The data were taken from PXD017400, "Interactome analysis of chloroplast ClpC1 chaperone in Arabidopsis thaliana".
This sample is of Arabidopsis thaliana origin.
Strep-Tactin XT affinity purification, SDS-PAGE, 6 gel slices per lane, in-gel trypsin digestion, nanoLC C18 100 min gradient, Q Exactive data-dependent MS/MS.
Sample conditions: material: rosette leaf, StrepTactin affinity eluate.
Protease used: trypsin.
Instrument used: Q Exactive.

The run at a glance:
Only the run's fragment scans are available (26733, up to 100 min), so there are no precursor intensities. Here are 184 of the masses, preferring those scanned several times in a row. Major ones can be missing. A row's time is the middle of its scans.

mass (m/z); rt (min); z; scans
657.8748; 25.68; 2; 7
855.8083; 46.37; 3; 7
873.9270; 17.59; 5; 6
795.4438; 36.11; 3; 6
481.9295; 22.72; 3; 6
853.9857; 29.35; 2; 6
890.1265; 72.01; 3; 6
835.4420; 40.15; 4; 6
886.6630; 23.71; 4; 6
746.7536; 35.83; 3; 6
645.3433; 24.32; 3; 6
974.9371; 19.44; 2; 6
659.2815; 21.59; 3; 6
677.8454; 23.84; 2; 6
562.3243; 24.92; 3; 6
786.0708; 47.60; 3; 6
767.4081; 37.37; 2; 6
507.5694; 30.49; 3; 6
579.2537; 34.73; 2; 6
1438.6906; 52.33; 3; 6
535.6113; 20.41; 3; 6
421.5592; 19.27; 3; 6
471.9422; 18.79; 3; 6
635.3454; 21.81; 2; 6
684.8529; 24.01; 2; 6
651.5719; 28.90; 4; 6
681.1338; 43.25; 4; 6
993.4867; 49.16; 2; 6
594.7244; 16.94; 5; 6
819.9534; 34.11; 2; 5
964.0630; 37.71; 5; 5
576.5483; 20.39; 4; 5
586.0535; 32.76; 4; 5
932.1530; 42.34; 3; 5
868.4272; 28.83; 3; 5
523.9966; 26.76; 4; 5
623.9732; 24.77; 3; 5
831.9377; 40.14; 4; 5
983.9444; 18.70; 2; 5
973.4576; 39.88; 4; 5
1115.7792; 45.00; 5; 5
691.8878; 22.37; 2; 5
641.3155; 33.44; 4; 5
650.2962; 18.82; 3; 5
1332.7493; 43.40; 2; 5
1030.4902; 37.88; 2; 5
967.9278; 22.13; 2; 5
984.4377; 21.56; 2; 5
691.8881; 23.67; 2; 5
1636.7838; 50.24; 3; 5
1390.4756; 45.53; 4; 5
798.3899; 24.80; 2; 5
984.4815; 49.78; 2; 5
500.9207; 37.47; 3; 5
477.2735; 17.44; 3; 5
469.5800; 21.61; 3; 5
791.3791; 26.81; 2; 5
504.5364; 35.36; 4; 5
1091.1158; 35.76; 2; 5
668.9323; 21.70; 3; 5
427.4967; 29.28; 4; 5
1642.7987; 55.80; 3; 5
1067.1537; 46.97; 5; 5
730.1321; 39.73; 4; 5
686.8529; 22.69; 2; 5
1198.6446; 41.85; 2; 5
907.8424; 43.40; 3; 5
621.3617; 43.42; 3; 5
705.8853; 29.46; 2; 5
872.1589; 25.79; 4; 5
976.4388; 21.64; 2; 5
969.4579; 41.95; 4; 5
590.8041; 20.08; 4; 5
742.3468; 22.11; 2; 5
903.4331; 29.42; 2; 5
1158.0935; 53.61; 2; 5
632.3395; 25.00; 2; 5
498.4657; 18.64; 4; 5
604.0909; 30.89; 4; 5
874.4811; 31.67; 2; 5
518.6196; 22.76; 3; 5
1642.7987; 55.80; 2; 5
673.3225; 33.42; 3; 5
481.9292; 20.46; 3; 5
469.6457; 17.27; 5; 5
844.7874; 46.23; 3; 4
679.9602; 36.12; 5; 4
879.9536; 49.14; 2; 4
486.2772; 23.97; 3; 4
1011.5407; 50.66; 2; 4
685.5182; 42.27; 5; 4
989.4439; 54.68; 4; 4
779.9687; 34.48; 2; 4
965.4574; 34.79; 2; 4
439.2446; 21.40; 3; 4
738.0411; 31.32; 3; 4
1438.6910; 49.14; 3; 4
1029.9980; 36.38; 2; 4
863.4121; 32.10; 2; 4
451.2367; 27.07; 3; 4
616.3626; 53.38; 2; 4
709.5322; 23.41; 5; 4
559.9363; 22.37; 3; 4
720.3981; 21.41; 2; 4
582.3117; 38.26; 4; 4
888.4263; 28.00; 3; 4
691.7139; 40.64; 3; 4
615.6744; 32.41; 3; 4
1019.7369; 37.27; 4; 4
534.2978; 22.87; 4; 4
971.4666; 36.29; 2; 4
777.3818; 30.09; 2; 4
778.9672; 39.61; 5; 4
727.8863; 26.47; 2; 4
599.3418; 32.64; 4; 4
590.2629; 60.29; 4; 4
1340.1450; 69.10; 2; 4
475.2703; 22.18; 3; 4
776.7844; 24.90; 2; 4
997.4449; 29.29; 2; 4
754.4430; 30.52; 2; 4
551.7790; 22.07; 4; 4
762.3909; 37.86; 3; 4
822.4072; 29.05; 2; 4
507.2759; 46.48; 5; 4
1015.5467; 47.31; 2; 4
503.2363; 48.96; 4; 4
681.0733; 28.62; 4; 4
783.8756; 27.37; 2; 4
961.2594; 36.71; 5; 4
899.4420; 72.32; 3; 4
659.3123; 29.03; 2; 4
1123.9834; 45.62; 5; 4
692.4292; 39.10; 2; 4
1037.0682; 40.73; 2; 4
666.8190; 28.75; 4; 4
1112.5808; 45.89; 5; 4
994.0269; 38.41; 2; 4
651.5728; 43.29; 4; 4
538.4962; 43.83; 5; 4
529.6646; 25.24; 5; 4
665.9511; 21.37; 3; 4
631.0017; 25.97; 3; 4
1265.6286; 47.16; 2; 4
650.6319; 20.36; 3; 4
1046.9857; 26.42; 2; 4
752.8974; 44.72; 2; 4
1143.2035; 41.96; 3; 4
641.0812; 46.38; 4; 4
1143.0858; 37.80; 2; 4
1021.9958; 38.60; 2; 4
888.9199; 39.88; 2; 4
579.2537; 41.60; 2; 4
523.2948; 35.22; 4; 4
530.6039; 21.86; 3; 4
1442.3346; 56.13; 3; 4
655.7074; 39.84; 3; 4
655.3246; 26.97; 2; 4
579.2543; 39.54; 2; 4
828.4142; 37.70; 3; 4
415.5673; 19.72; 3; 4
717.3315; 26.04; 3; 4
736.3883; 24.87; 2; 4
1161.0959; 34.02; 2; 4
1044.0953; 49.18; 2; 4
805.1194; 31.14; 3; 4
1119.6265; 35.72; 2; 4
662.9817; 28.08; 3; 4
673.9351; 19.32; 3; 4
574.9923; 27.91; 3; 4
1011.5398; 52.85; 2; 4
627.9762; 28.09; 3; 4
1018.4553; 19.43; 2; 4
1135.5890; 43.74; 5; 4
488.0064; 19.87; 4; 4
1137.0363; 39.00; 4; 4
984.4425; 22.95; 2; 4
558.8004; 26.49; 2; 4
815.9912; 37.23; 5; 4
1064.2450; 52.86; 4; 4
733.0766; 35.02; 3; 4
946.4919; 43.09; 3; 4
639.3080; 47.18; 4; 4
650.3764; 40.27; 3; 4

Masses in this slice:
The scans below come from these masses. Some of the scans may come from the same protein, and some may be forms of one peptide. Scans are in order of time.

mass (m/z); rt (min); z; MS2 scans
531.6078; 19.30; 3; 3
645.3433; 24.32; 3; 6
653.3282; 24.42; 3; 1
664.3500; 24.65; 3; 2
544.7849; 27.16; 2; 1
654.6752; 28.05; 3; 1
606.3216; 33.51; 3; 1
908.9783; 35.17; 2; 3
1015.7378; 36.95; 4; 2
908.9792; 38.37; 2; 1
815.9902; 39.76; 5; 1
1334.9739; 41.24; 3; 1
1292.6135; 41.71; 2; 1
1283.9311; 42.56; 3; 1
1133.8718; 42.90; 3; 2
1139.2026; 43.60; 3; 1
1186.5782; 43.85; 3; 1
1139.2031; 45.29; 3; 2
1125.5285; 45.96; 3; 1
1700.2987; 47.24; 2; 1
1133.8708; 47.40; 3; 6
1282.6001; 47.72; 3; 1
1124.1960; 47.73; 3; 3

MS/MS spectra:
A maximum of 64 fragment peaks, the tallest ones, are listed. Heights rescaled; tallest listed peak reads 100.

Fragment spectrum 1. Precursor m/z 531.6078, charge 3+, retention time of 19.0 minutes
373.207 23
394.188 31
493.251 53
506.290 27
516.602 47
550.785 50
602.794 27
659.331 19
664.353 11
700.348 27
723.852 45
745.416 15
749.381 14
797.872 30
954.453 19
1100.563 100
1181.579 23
Top candidate: (cam)-HAQVPEEARELEK (0.55); H(cam)AQVPEEARELEK (0.20)
From: Chaperone protein ClpC1, chloroplastic (CLPC1, Q9FI56), if the peptide is right
Identified fragments (best match):
373.207: y6(2+)
394.188: b3
493.251: b4
550.785: y9(2+)
602.794: b10(2+)
659.331: b11(2+)
664.353: y11(2+)
723.852: b12(2+)
745.416: y6
1100.563: y9

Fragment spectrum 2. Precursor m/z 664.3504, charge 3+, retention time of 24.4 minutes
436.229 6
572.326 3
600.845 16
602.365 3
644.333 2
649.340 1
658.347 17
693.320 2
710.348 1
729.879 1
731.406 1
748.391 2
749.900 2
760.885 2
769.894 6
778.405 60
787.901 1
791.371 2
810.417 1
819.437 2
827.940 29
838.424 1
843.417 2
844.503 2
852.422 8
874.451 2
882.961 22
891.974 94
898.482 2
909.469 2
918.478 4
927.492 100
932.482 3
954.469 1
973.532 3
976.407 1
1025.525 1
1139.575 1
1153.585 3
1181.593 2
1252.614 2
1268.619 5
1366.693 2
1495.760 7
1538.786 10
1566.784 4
Top candidate: HAQVPEEARELEK(cam)ELR (0.70)
From: Chaperone protein ClpC1, chloroplastic (CLPC1, Q9FI56), if the peptide is right
Identified fragments:
436.229: b4
600.845: y9(2+)
602.365: y4
658.347: precursor-18(3+)
729.879: y11(2+)
731.406: y5
769.894: y12-17(2+)
778.405: y12(2+)
787.901: b13(2+)
791.371: b7
819.437: y13-17(2+)
827.940: y13(2+)
843.417: b14-18(2+)
844.503: y6
852.422: b14(2+)
882.961: y14-18(2+)
891.974: y14(2+)
918.478: y15-18(2+)
927.492: y15(2+)
973.532: y7
1538.786: y12-17

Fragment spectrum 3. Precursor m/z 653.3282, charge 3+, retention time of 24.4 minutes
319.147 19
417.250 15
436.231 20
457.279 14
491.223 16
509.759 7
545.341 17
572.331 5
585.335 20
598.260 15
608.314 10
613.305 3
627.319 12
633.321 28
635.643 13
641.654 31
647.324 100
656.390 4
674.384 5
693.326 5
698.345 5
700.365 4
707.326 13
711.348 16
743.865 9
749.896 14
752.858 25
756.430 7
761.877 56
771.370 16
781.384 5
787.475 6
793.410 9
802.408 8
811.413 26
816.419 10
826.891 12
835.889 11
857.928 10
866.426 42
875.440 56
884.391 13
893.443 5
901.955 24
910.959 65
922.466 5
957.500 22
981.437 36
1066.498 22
Top candidate: HAQVPEEARELEKELR, carrying an aluminium ion in place of three protons (+23.958 Da) at an undetermined site (0.90)
From: Chaperone protein ClpC1, chloroplastic (CLPC1, Q9FI56)
Identified fragments:
417.250: y3
436.231: b4
545.341: y4
572.331: y9(2+)
647.324: precursor-18(3+)
674.384: y5
707.326: b12(2+)
761.877: y12(2+)
771.370: b13(2+)
787.475: y6
802.408: y13-18(2+)
811.413: y13(2+)
826.891: b14-18(2+)
835.889: b14(2+)
875.440: y14(2+)
901.955: y15-18(2+)
910.959: y15(2+)

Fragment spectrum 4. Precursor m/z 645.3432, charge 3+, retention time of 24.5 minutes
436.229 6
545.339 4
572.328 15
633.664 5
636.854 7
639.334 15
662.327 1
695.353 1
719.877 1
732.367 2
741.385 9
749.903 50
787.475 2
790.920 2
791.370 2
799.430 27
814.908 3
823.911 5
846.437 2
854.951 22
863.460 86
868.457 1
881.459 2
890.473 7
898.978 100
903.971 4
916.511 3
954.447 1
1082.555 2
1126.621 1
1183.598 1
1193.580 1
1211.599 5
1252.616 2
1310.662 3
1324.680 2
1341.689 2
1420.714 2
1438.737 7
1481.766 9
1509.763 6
Compared with scan 3, the neutral mass is about 23.95 Da lighter. The peaks in common include scan 3's b4, y4, y6 and y9(2+). Moved by the same mass, divided by the ion's charge: scan 3's b14(2+) to 823.911, y12(2+) to 749.903, y13(2+) to 799.430, y14(2+) to 863.460, y15(2+) to 898.978.
Top candidate: HAQVPEEARELEKELR (0.99)
From: Chaperone protein ClpC1, chloroplastic (CLPC1, Q9FI56)
Identified fragments:
436.229: b4
545.339: y4
572.328: y9(2+)
636.854: y10(2+)
639.334: precursor-18(3+)
662.327: b6
741.385: y12-17(2+)
749.903: y12(2+)
787.475: y6
790.920: y13-17(2+)
791.370: b7
799.430: y13(2+)
814.908: b14-18(2+)
823.911: b14(2+)
854.951: y14-17(2+)
863.460: y14(2+)
890.473: y15-17(2+)
898.978: y15(2+)
916.511: y7
1126.621: y9-17
1481.766: y12-17

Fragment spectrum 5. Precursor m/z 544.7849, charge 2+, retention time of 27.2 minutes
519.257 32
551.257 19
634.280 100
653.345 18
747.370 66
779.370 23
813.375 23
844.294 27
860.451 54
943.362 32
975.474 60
Top candidate: IDLIDEAGSR (0.99)
From: Chaperone protein ClpC1, chloroplastic (CLPC1, Q9FI56) (or a close relative)
Identified fragments:
519.257: y5
634.280: y6
747.370: y7
860.451: y8
975.474: y9

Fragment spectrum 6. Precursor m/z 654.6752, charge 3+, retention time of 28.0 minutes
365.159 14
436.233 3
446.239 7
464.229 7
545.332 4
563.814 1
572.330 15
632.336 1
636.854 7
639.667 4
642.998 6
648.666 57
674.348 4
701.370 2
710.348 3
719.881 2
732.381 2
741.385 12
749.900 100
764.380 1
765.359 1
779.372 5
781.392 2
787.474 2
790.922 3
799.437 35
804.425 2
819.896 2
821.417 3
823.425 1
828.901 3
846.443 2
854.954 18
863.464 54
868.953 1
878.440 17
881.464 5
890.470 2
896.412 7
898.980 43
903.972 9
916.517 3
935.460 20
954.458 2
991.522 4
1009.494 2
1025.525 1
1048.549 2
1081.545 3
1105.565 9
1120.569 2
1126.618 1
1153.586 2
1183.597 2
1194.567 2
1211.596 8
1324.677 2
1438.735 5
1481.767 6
Compared with scan 4, this peptide measures about 28.00 Da heavier. The peaks in common include scan 4's y6, y7, y9(2+), y10(2+), y12(2+), y13(2+), y14(2+) and y15(2+). Shifted by that mass: scan 4's b4 to 464.229.
Top candidate: (fo)-HAQVPEEARELEKELR (0.80)
From: Chaperone protein ClpC1, chloroplastic (CLPC1, Q9FI56), if the peptide is right
Identified fragments:
365.159: b3
436.233: a4
464.229: b4
563.814: y9-17(2+)
572.330: y9(2+)
636.854: y10(2+)
648.666: precursor-18(3+)
701.370: y11(2+)
741.385: y12-17(2+)
749.900: y12(2+)
764.380: b13-18(2+)
787.474: y6
790.922: y13-17(2+)
799.437: y13(2+)
828.901: b14-18(2+)
854.954: y14-17(2+)
863.464: y14(2+)
890.470: y15-17(2+)
898.980: y15(2+)
916.517: y7
1126.618: y9-17
1481.767: y12-17

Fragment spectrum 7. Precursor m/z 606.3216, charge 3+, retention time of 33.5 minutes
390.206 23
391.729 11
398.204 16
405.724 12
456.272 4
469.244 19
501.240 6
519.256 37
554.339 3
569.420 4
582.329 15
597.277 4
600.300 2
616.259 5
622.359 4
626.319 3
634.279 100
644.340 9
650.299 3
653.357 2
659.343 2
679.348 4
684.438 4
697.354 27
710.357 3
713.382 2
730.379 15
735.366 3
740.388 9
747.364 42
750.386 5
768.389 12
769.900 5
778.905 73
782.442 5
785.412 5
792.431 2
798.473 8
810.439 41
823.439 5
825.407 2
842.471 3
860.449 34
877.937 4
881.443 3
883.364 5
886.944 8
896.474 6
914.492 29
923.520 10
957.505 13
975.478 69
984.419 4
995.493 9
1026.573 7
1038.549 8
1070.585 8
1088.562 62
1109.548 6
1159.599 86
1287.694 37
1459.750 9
Relative to scan 5, the neutral mass is about 728.39 Da heavier. Shared peaks include that scan's y5, y6, y7, y8 and y9.
Top candidate: FLPD(cam)KAIDLIDEAGSR (0.55); FLPDK(cam)AIDLIDEAGSR (0.35)
From: Chaperone protein ClpC1, chloroplastic (CLPC1, Q9FI56) (or a close relative)
Identified fragments (best match):
390.206: y4
398.204: int. PD(cam)K
469.244: int. PD(cam)KA
501.240: y5-18
519.256: y5
582.329: int. PD(cam)KAI
616.259: y6-18
634.279: y6
644.340: y12(2+)
697.354: int. PD(cam)KAID
730.379: y13(2+)
747.364: y7
769.900: b14-17(2+)
778.905: y14(2+)
842.471: b7
860.449: y8
957.505: b8
975.478: y9
1070.585: b9
1088.562: y10
1159.599: y11
1287.694: y12
1459.750: y13

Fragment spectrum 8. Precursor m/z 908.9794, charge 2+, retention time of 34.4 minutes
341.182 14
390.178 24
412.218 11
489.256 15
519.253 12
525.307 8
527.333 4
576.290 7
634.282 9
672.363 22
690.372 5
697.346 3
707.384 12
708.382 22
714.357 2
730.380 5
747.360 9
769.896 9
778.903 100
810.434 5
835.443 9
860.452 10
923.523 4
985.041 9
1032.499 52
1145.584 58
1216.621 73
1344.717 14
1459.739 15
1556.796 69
Against scan 5, the neutral mass is about 728.39 Da heavier. The peaks in common include scan 5's y5, y6, y7 and y8.
Top candidate: FLPDKAID(cam)LIDEAGSR (0.90)
From: Chaperone protein ClpC1, chloroplastic (CLPC1, Q9FI56) (or a close relative)
Identified fragments:
341.182: int. PDK
412.218: int. PDKA
519.253: y5
525.307: int. PDKAI
634.282: y6
730.380: y13(2+)
747.360: y7
769.896: b14-17(2+)
778.903: y14(2+)
835.443: y15(2+)
860.452: y8
1032.499: y9
1145.584: y10
1216.621: y11
1344.717: y12
1459.739: y13
1556.796: y14

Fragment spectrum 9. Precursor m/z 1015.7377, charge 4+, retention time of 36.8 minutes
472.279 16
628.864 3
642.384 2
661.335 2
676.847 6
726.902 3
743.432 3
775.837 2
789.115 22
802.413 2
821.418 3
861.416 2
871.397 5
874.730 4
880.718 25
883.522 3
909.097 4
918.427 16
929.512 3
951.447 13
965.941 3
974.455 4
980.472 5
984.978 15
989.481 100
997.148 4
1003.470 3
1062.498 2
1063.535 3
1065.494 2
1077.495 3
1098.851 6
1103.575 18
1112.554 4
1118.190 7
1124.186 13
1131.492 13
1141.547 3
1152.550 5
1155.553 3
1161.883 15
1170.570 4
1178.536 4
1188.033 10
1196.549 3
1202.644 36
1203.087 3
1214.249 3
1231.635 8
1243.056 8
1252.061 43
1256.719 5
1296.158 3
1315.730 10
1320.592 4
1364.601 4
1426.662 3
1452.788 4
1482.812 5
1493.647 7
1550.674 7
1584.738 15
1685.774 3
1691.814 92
Top candidate: unidentified

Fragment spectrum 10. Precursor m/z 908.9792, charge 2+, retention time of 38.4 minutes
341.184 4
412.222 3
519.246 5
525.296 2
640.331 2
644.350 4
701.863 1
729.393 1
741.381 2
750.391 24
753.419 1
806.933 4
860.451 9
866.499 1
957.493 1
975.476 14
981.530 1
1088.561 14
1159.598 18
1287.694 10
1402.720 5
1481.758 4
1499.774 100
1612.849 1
Top candidate: (cam)-FLPDKAIDLIDEAGSR (0.90)
From: Chaperone protein ClpC1, chloroplastic (CLPC1, Q9FI56) (or a close relative)
Identified fragments:
341.184: int. PDK
412.222: int. PDKA
640.331: int. PDKAID
644.350: y12(2+)
701.863: y13(2+)
729.393: b6
741.381: b13-17(2+)
750.391: y14(2+)
806.933: y15(2+)
860.451: y8
975.476: y9
1088.561: y10
1159.598: y11
1287.694: y12
1402.720: y13
1481.758: b13-17
1499.774: y14
1612.849: y15

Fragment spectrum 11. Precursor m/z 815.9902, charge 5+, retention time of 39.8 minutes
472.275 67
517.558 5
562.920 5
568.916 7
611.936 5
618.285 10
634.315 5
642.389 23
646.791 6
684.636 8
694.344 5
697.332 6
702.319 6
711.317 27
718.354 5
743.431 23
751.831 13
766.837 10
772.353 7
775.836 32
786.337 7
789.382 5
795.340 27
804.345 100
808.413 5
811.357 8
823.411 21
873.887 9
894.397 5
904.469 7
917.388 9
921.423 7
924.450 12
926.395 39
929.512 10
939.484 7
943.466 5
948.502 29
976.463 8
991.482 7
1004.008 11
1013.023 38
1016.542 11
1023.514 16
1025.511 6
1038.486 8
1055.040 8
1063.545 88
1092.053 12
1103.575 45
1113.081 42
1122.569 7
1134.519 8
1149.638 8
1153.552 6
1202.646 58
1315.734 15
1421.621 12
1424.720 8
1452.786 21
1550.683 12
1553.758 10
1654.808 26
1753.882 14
Top candidate: GKEMSK(cam)AESETGEEGPM(ox)VTESDIQHIVSSWTGIPVEK (0.25); GK(cam)EMSKAESETGEEGPM(ox)VTESDIQHIVSSWTGIPVEK (0.25); GKE(cam)MSKAESETGEEGPM(ox)VTESDIQHIVSSWTGIPVEK (0.10); GKEM(cam)SKAESETGEEGPM(ox)VTESDIQHIVSSWTGIPVEK (0.10)
From: Chaperone protein ClpC1, chloroplastic (CLPC1, Q9FI56), if the peptide is right
Identified fragments (best match):
472.275: y4
517.558: b14(3+)
568.916: b16(3+)
618.285: b11(2+)
642.389: y6
646.791: b12(2+)
684.636: b19(3+)
702.319: b13-18(2+)
711.317: b13(2+)
718.354: b6
743.431: y7
766.837: b14-18(2+)
775.836: b14(2+)
789.382: b7
795.340: b15-18(2+)
804.345: b15(2+)
917.388: b17-18(2+)
926.395: b17(2+)
929.512: y8
939.484: y17-18(2+)
948.502: y17(2+)
1004.008: y18-18(2+)
1013.023: y18(2+)
1016.542: y9
1055.040: y19-17(2+)
1063.545: y19(2+)
1103.575: y10
1113.081: y20(2+)
1134.519: b10
1202.646: y11
1315.734: y12
1421.621: b13
1452.786: y13
1550.683: b14

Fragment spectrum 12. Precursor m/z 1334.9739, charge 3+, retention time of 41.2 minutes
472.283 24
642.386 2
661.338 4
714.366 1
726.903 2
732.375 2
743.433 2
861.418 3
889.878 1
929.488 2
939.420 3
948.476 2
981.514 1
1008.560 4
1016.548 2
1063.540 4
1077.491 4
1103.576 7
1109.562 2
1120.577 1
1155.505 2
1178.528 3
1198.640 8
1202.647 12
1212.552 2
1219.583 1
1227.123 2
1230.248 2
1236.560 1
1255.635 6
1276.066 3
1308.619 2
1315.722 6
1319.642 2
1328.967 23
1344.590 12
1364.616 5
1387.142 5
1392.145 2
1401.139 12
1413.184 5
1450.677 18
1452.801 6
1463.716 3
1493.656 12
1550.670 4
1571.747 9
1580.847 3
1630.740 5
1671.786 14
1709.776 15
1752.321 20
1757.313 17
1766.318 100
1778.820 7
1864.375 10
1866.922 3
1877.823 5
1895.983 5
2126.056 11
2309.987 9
Top candidate: GKEMSKAESETGEEGPMVTESDIQHIVSSWTGIPVEK (0.99)
From: Chaperone protein ClpC1, chloroplastic (CLPC1, Q9FI56)
Identified fragments:
472.283: y4
642.386: y6
661.338: b6
714.366: b7-18
726.903: y13(2+)
732.375: b7
743.433: y7
861.418: b8
889.878: b17(2+)
939.420: b18(2+)
1016.548: y9
1063.540: y19(2+)
1077.491: b10
1103.576: y10
1155.505: b22(2+)
1178.528: b11
1202.647: y11
1227.123: y22(2+)
1230.248: y34(3+)
1255.635: y23(2+)
1276.066: b24(2+)
1315.722: y12
1328.967: precursor-18(3+)
1344.590: b25(2+)
1364.616: b13
1392.145: b26-18(2+)
1401.139: b26(2+)
1413.184: y26(2+)
1450.677: b27(2+)
1452.801: y13
1463.716: y27(2+)
1493.656: b14
1550.670: b15
1571.747: y29(2+)
1580.847: y14
1630.740: b30(2+)
1671.786: y31(2+)
1709.776: b32(2+)
1757.313: b33-18(2+)
1766.318: b33(2+)
1864.375: b35(2+)
1877.823: b18
1895.983: y17
2126.056: y19
2309.987: b22

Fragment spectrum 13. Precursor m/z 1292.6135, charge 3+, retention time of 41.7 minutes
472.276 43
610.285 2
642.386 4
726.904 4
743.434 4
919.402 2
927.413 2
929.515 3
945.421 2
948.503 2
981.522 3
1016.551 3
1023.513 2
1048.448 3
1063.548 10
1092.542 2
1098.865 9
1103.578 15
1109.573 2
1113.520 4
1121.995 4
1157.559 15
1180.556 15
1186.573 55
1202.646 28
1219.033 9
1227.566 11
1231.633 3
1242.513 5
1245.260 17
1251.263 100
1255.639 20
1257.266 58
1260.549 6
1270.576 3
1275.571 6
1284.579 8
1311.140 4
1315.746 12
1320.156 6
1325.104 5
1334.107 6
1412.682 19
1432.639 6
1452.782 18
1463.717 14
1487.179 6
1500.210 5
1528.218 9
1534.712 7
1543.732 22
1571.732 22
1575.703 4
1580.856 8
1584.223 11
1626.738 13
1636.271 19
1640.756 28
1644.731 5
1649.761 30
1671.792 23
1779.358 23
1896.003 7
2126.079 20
Compared with scan 12, this peptide measures about 127.08 Da lighter. The peaks in common include scan 12's y14, y17, y19, y19(2+), y23(2+), y27(2+), y29(2+) and y31(2+).
Top candidate: EM(ox)SK(ac)AESETGEEGPMVTESDIQHIVSSWTGIPVEK (0.75); (ac)-EM(ox)SKAESETGEEGPMVTESDIQHIVSSWTGIPVEK (0.15)
From: Chaperone protein ClpC1, chloroplastic (CLPC1, Q9FI56)
Identified fragments (best match):
472.276: y4
642.386: y6
726.904: y13(2+)
743.434: y7
929.515: y8
948.503: y17(2+)
1016.551: y9
1063.548: y19(2+)
1103.578: y10
1202.646: y11
1255.639: y23(2+)
1311.140: y24-18(2+)
1315.746: y12
1320.156: y24(2+)
1452.782: y13
1463.717: y27(2+)
1528.218: y28(2+)
1571.732: y29(2+)
1580.856: y14
1636.271: y30(2+)
1671.792: y31(2+)
1896.003: y17
2126.079: y19

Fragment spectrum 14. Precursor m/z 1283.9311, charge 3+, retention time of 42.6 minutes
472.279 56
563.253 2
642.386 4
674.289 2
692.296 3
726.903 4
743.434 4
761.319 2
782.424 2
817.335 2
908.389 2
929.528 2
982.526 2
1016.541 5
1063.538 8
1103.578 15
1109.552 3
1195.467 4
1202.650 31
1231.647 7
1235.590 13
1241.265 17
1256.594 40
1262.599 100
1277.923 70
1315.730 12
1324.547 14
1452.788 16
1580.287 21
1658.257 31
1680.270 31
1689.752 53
Against scan 12, this peptide measures about 153.13 Da lighter. Shared peaks include that scan's y7, y9, y10, y11, y12, y13, y13(2+) and y19(2+). Shifted by that mass, divided by the ion's charge: that scan's b33(2+) to 1689.752 (b31(2+) here).
Top candidate: EM(ox)SKAESETGEEGPM(ox)VTESDIQHIVSSWTGIPVEK (0.90)
From: Chaperone protein ClpC1, chloroplastic (CLPC1, Q9FI56)
Identified fragments:
472.279: y4
563.253: b5
642.386: y6
674.289: b6-18
692.296: b6
726.903: y13(2+)
743.434: y7
761.319: b7-18
782.424: y14-17(2+)
929.528: y8
1016.541: y9
1063.538: y19(2+)
1103.578: y10
1195.467: b11
1202.650: y11
1262.599: precursor-64(3+)
1277.923: precursor-18(3+)
1315.730: y12
1324.547: b12
1452.788: y13
1689.752: b31(2+)

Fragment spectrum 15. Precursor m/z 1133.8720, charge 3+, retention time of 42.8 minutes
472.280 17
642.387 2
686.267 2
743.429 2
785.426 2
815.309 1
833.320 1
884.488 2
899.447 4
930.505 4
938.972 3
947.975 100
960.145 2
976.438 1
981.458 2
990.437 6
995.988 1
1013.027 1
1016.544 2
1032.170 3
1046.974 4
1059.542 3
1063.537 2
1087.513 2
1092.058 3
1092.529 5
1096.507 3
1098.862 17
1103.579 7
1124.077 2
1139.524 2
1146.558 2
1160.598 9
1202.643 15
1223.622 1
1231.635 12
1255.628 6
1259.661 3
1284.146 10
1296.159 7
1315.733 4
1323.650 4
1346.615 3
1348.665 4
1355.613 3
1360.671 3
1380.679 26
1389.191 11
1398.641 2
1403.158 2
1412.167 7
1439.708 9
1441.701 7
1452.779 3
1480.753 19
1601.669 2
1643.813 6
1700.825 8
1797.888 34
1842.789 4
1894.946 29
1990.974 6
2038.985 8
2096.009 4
Top candidate: AESETGEEGPM(cam)VTESDIQHIVSSWTGIPVEK (0.20); AESETGEEGPMVTESD(cam)IQHIVSSWTGIPVEK (0.10); AESETGEEGPMVTE(cam)SDIQHIVSSWTGIPVEK (0.10)
From: Chaperone protein ClpC1, chloroplastic (CLPC1, Q9FI56), if the peptide is right
Identified fragments (best match):
472.280: y4
642.387: y6
686.267: b7-18
743.429: y7
815.309: b8-18
833.320: b8
1013.027: y18(2+)
1016.544: y9
1063.537: y19(2+)
1103.579: y10
1202.643: y11
1255.628: y22(2+)
1284.146: y23(2+)
1315.733: y12
1348.665: y24(2+)
1441.701: y26(2+)
1452.779: y13

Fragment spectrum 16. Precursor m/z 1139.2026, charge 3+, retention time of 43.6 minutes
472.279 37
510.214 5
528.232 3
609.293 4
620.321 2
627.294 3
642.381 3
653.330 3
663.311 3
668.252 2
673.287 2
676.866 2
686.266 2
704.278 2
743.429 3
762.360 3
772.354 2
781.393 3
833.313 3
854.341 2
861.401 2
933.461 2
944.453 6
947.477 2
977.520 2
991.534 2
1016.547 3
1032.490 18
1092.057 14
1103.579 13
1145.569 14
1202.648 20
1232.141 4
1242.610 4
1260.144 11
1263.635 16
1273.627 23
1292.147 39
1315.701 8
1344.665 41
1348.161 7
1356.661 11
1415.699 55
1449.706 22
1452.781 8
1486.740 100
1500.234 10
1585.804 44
Top candidate: AESETGEEGPM(ox)VTE(cam)SDIQHIVSSWTGIPVEK (0.20); AESETGEEGPM(ox)VTESD(cam)IQHIVSSWTGIPVEK (0.20)
From: Chaperone protein ClpC1, chloroplastic (CLPC1, Q9FI56), if the peptide is right
Identified fragments (best match):
472.279: y4
642.381: y6
686.266: b7-18
704.278: b7
743.429: y7
833.313: b8
1016.547: y9
1092.057: y19(2+)
1103.579: y10
1202.648: y11
1260.144: y23-64(2+)
1263.635: y22(2+)
1292.147: y23(2+)
1348.161: y24-17(2+)
1356.661: y24(2+)
1449.706: y26(2+)
1452.781: y13
1500.234: y27(2+)

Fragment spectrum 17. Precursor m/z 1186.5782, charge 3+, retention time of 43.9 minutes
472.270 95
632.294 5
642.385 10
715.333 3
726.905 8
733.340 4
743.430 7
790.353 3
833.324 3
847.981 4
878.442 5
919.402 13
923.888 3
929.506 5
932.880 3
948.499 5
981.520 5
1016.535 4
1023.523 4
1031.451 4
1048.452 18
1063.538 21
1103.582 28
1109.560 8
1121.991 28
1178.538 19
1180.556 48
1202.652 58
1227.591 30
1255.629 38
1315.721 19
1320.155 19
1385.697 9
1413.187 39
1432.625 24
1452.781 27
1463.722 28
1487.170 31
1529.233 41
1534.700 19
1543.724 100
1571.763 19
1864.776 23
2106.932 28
Compared with scan 12, this peptide measures about 445.19 Da lighter. Recurring here: that scan's y12, y13, y13(2+), y19(2+), y23(2+), y26(2+), y27(2+) and y29(2+). Moved by the same mass: that scan's b10 to 632.294 (b6 here), b11 to 733.340 (b7 here), b14 to 1048.452 (b10 here), b18 to 1432.625 (b14 here), b22 to 1864.776 (b18 here).
Top candidate: SKAESETGEEGPMVTESDIQHIVSSWTGIPVEK (0.99)
From: Chaperone protein ClpC1, chloroplastic (CLPC1, Q9FI56)
Identified fragments:
472.270: y4
632.294: b6
642.385: y6
715.333: b7-18
726.905: y13(2+)
733.340: b7
743.430: y7
790.353: b8
919.402: b9
923.888: b18-18(2+)
929.506: y8
932.880: b18(2+)
948.499: y17(2+)
1016.535: y9
1048.452: b10
1063.538: y19(2+)
1103.582: y10
1121.991: b21(2+)
1178.538: b22(2+)
1180.556: precursor-18(3+)
1202.652: y11
1255.629: y23(2+)
1315.721: y12
1320.155: y24(2+)
1413.187: y26(2+)
1432.625: b14
1452.781: y13
1463.722: y27(2+)
1487.170: b28(2+)
1534.700: b29-18(2+)
1543.724: b29(2+)
1571.763: y29(2+)
1864.776: b18

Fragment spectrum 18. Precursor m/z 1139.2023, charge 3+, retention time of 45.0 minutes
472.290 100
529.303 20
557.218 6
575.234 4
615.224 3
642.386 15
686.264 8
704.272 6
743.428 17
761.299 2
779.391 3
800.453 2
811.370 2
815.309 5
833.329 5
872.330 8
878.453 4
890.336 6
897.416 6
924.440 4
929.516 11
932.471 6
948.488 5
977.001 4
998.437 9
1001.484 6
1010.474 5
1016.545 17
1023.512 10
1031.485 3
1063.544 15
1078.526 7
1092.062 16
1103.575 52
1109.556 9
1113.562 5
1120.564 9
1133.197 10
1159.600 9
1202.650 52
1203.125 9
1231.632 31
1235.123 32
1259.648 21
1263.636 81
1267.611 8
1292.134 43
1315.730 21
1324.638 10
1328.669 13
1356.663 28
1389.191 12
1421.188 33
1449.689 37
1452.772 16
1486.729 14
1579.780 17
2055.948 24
Top candidate: AESETGEEGPM(ox)VTESD(cam)IQHIVSSWTGIPVEK (0.35); AESETGEEGPM(ox)VTE(cam)SDIQHIVSSWTGIPVEK (0.25)
From: Chaperone protein ClpC1, chloroplastic (CLPC1, Q9FI56), if the peptide is right
Identified fragments (best match):
557.218: b6-18
575.234: b6
642.386: y6
686.264: b7-18
704.272: b7
743.428: y7
815.309: b8-18
833.329: b8
872.330: b9-18
890.336: b9
929.516: y8
977.001: y17(2+)
1016.545: y9
1092.062: y19(2+)
1103.575: y10
1133.197: precursor-18(3+)
1202.650: y11
1231.632: y22-64(2+)
1263.636: y22(2+)
1292.134: y23(2+)
1315.730: y12
1356.663: y24(2+)
1389.191: y25-64(2+)
1421.188: y25(2+)
1449.689: y26(2+)
1452.772: y13

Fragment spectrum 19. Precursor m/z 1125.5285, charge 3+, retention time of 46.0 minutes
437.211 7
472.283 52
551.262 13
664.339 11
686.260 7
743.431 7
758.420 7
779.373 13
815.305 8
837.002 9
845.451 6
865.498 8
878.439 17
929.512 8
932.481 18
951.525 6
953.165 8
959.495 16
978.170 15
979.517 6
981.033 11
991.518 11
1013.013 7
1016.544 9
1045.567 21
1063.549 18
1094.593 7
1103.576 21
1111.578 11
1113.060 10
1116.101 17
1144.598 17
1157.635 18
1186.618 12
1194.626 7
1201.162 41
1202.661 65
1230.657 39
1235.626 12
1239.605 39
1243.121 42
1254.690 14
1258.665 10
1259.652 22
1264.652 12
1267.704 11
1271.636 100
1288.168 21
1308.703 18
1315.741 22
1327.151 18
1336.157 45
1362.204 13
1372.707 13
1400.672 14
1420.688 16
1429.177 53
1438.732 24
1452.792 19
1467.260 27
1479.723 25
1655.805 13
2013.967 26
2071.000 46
Compared with scan 17, this peptide measures about 183.15 Da lighter. Shared peaks include that scan's y7, y8, y9, y10, y11, y12, y13 and y19(2+).
Top candidate: AESETGEEGPM(diox)VTESDIQHIVSSWTGIPVEK (0.85)
From: Chaperone protein ClpC1, chloroplastic (CLPC1, Q9FI56)
Identified fragments:
472.283: y4
686.260: b7-18
743.431: y7
815.305: b8-18
929.512: y8
1013.013: y18(2+)
1016.544: y9
1063.549: y19(2+)
1103.576: y10
1113.060: y20(2+)
1202.661: y11
1243.121: y22(2+)
1271.636: y23(2+)
1315.741: y12
1327.151: y24-18(2+)
1336.157: y24(2+)
1400.672: y25(2+)
1420.688: y26-17(2+)
1429.177: y26(2+)
1452.792: y13
1479.723: y27(2+)

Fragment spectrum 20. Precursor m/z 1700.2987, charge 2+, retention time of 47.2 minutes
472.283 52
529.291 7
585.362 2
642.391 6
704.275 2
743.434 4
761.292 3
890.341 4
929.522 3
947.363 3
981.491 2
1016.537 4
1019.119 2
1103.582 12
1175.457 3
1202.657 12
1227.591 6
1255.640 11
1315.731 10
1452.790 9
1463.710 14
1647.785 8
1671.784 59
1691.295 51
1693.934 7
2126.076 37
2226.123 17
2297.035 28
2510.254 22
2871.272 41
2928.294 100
Top candidate: (cam)-AESETGEEGPMVTESDIQHIVSSWTGIPVEK (0.25); AE(cam)SETGEEGPMVTESDIQHIVSSWTGIPVEK (0.20); AESE(cam)TGEEGPMVTESDIQHIVSSWTGIPVEK (0.20)
From: Chaperone protein ClpC1, chloroplastic (CLPC1, Q9FI56), if the peptide is right
Identified fragments (best match):
472.283: y4
585.362: y5
642.391: y6
743.434: y7
761.292: b7
890.341: b8
929.522: y8
947.363: b9
1016.537: y9
1103.582: y10
1175.457: b11
1202.657: y11
1255.640: y23(2+)
1315.731: y12
1452.790: y13
1463.710: y27(2+)
1691.295: precursor-18(2+)
1693.934: y15
2126.076: y19
2297.035: b21
2510.254: y23
2928.294: b27

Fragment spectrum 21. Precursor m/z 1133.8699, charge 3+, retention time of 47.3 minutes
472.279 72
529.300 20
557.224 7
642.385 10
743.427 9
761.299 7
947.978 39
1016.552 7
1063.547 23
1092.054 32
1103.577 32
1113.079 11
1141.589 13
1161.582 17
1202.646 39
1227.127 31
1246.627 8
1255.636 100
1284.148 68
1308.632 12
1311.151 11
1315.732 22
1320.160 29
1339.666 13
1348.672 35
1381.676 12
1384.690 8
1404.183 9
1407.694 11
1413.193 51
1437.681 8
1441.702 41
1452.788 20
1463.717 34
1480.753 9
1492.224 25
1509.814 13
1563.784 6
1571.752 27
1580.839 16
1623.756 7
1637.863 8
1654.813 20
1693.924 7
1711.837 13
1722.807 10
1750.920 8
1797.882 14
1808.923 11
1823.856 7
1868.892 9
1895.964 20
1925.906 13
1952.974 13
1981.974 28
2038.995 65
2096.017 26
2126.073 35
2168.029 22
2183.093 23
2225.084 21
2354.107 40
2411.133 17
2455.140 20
Top candidate: AE(cam)SETGEEGPMVTESDIQHIVSSWTGIPVEK (0.45); (cam)-AESETGEEGPMVTESDIQHIVSSWTGIPVEK (0.10); AESE(cam)TGEEGPMVTESDIQHIVSSWTGIPVEK (0.05); AESETGE(cam)EGPMVTESDIQHIVSSWTGIPVEK (0.05)
From: Chaperone protein ClpC1, chloroplastic (CLPC1, Q9FI56), if the peptide is right
Identified fragments (best match):
472.279: y4
557.224: b5-18
642.385: y6
743.427: y7
761.299: b7
1016.552: y9
1063.547: y19(2+)
1103.577: y10
1113.079: y20(2+)
1202.646: y11
1227.127: y22(2+)
1246.627: y23-18(2+)
1255.636: y23(2+)
1311.151: y24-18(2+)
1315.732: y12
1320.160: y24(2+)
1384.690: y25(2+)
1404.183: y26-18(2+)
1413.193: y26(2+)
1452.788: y13
1463.717: y27(2+)
1571.752: y29(2+)
1580.839: y14
1693.924: y15
2126.073: y19

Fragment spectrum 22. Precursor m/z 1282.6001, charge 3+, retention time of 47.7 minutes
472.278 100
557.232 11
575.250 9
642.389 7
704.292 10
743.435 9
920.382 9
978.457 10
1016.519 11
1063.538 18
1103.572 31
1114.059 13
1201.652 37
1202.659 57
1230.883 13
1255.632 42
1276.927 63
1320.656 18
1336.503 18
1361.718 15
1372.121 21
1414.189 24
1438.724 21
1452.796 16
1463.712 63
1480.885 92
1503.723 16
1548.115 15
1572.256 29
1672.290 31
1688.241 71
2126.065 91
Top candidate: EMS(fo)KAESETGEEGPMVTESDIQHIVSSWTGIPVEK (0.20); (fo)-EMSKAESETGEEGPMVTESDIQHIVSSWTGIPVEK (0.15)
From: Chaperone protein ClpC1, chloroplastic (CLPC1, Q9FI56), if the peptide is right
Identified fragments (best match):
472.278: y4
557.232: b5-18
575.250: b5
642.389: y6
704.292: b6
743.435: y7
920.382: b8
1063.538: y19(2+)
1103.572: y10
1202.659: y11
1255.632: y23(2+)
1276.927: precursor-17(3+)
1336.503: b12
1372.121: b25(2+)
1452.796: y13
1463.712: y27(2+)
2126.065: y19

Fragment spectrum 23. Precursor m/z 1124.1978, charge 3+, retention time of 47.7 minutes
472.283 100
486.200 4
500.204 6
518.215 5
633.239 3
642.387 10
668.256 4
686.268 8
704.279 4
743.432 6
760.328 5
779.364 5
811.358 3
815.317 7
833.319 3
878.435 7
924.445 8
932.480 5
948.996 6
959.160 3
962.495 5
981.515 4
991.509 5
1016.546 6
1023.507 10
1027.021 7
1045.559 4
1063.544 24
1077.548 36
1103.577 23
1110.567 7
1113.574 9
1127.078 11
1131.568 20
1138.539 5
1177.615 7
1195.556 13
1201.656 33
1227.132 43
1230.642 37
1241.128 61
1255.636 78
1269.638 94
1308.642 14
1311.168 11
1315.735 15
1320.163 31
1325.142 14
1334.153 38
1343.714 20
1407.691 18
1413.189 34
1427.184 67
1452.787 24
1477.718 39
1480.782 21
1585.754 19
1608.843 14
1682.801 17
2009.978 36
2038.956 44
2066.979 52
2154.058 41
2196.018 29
Against scan 19, the neutral mass is about 3.99 Da lighter. Recurring here: that scan's y4, y7 and y9. Moved by the same mass, divided by the ion's charge: scan 19's y22(2+) to 1241.128, y23(2+) to 1269.638, y24(2+) to 1334.153, y26(2+) to 1427.184, y27(2+) to 1477.718.
Top candidate: AESETGEEGPMVTESDIQHIVS(fo)SWTGIPVEK (0.85)
From: Chaperone protein ClpC1, chloroplastic (CLPC1, Q9FI56)
Identified fragments:
472.283: y4
500.204: b5-18
518.215: b5
642.387: y6
686.268: b7-18
704.279: b7
743.432: y7
815.317: b8-18
833.319: b8
962.495: y17(2+)
1016.546: y9
1027.021: y18(2+)
1077.548: y19(2+)
1113.574: y10-18
1127.078: y20(2+)
1131.568: y10
1230.642: y11
1241.128: y22(2+)
1269.638: y23(2+)
1325.142: y24-18(2+)
1334.153: y24(2+)
1343.714: y12
1427.184: y26(2+)
1477.718: y27(2+)
1480.782: y13
1585.754: y29(2+)
1608.843: y14
2154.058: y19

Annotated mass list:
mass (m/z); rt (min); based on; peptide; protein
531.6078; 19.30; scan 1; (cam)-HAQVPEEARELEK (uncertain); CLPC1, if the peptide is right
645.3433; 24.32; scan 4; HAQVPEEARELEKELR; CLPC1
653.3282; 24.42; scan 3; HAQVPEEARELEKELR, carrying an aluminium ion in place of three protons (+23.958 Da) at an undetermined site; CLPC1
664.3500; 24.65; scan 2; HAQVPEEARELEK(cam)ELR (uncertain); CLPC1, if the peptide is right
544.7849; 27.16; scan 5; IDLIDEAGSR; CLPC1 (or a close relative)
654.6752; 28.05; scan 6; (fo)-HAQVPEEARELEKELR (uncertain); CLPC1, if the peptide is right
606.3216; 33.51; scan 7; FLPD(cam)KAIDLIDEAGSR (site uncertain); CLPC1 (or a close relative)
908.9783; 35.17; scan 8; FLPDKAID(cam)LIDEAGSR; CLPC1 (or a close relative)
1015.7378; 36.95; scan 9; unassigned; -
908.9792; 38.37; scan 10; (cam)-FLPDKAIDLIDEAGSR; CLPC1 (or a close relative)
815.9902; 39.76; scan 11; GKEMSK(cam)AESETGEEGPM(ox)VTESDIQHIVSSWTGIPVEK (only a guess); CLPC1, if the peptide is right
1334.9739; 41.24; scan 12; GKEMSKAESETGEEGPMVTESDIQHIVSSWTGIPVEK; CLPC1
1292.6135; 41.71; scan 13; EM(ox)SK(ac)AESETGEEGPMVTESDIQHIVSSWTGIPVEK (site uncertain); CLPC1
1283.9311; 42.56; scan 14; EM(ox)SKAESETGEEGPM(ox)VTESDIQHIVSSWTGIPVEK; CLPC1
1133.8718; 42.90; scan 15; AESETGEEGPM(cam)VTESDIQHIVSSWTGIPVEK (only a guess); CLPC1, if the peptide is right
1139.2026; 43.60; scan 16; AESETGEEGPM(ox)VTE(cam)SDIQHIVSSWTGIPVEK (only a guess); CLPC1, if the peptide is right
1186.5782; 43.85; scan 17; SKAESETGEEGPMVTESDIQHIVSSWTGIPVEK; CLPC1
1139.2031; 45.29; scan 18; AESETGEEGPM(ox)VTESD(cam)IQHIVSSWTGIPVEK (only a guess); CLPC1, if the peptide is right
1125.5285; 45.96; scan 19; AESETGEEGPM(diox)VTESDIQHIVSSWTGIPVEK; CLPC1
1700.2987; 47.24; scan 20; (cam)-AESETGEEGPMVTESDIQHIVSSWTGIPVEK (only a guess); CLPC1, if the peptide is right
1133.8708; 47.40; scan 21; AE(cam)SETGEEGPMVTESDIQHIVSSWTGIPVEK (only a guess); CLPC1, if the peptide is right
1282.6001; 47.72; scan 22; EMS(fo)KAESETGEEGPMVTESDIQHIVSSWTGIPVEK (only a guess); CLPC1, if the peptide is right
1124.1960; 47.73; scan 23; AESETGEEGPMVTESDIQHIVS(fo)SWTGIPVEK; CLPC1

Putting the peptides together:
- Scans 3, 4, 5, 7, 8, 10, 12, 13, 14, 17, 19 and 23: 7 peptides of Chaperone protein ClpC1, chloroplastic (CLPC1, Q9FI56). These scans cover residues 480-495, 500-515 and 554-590 of its 929 residues. 2 of the peptides could also come from a close relative. Scans 1, 2, 6, 11, 15, 16, 18, 20, 21 and 22 may belong here too.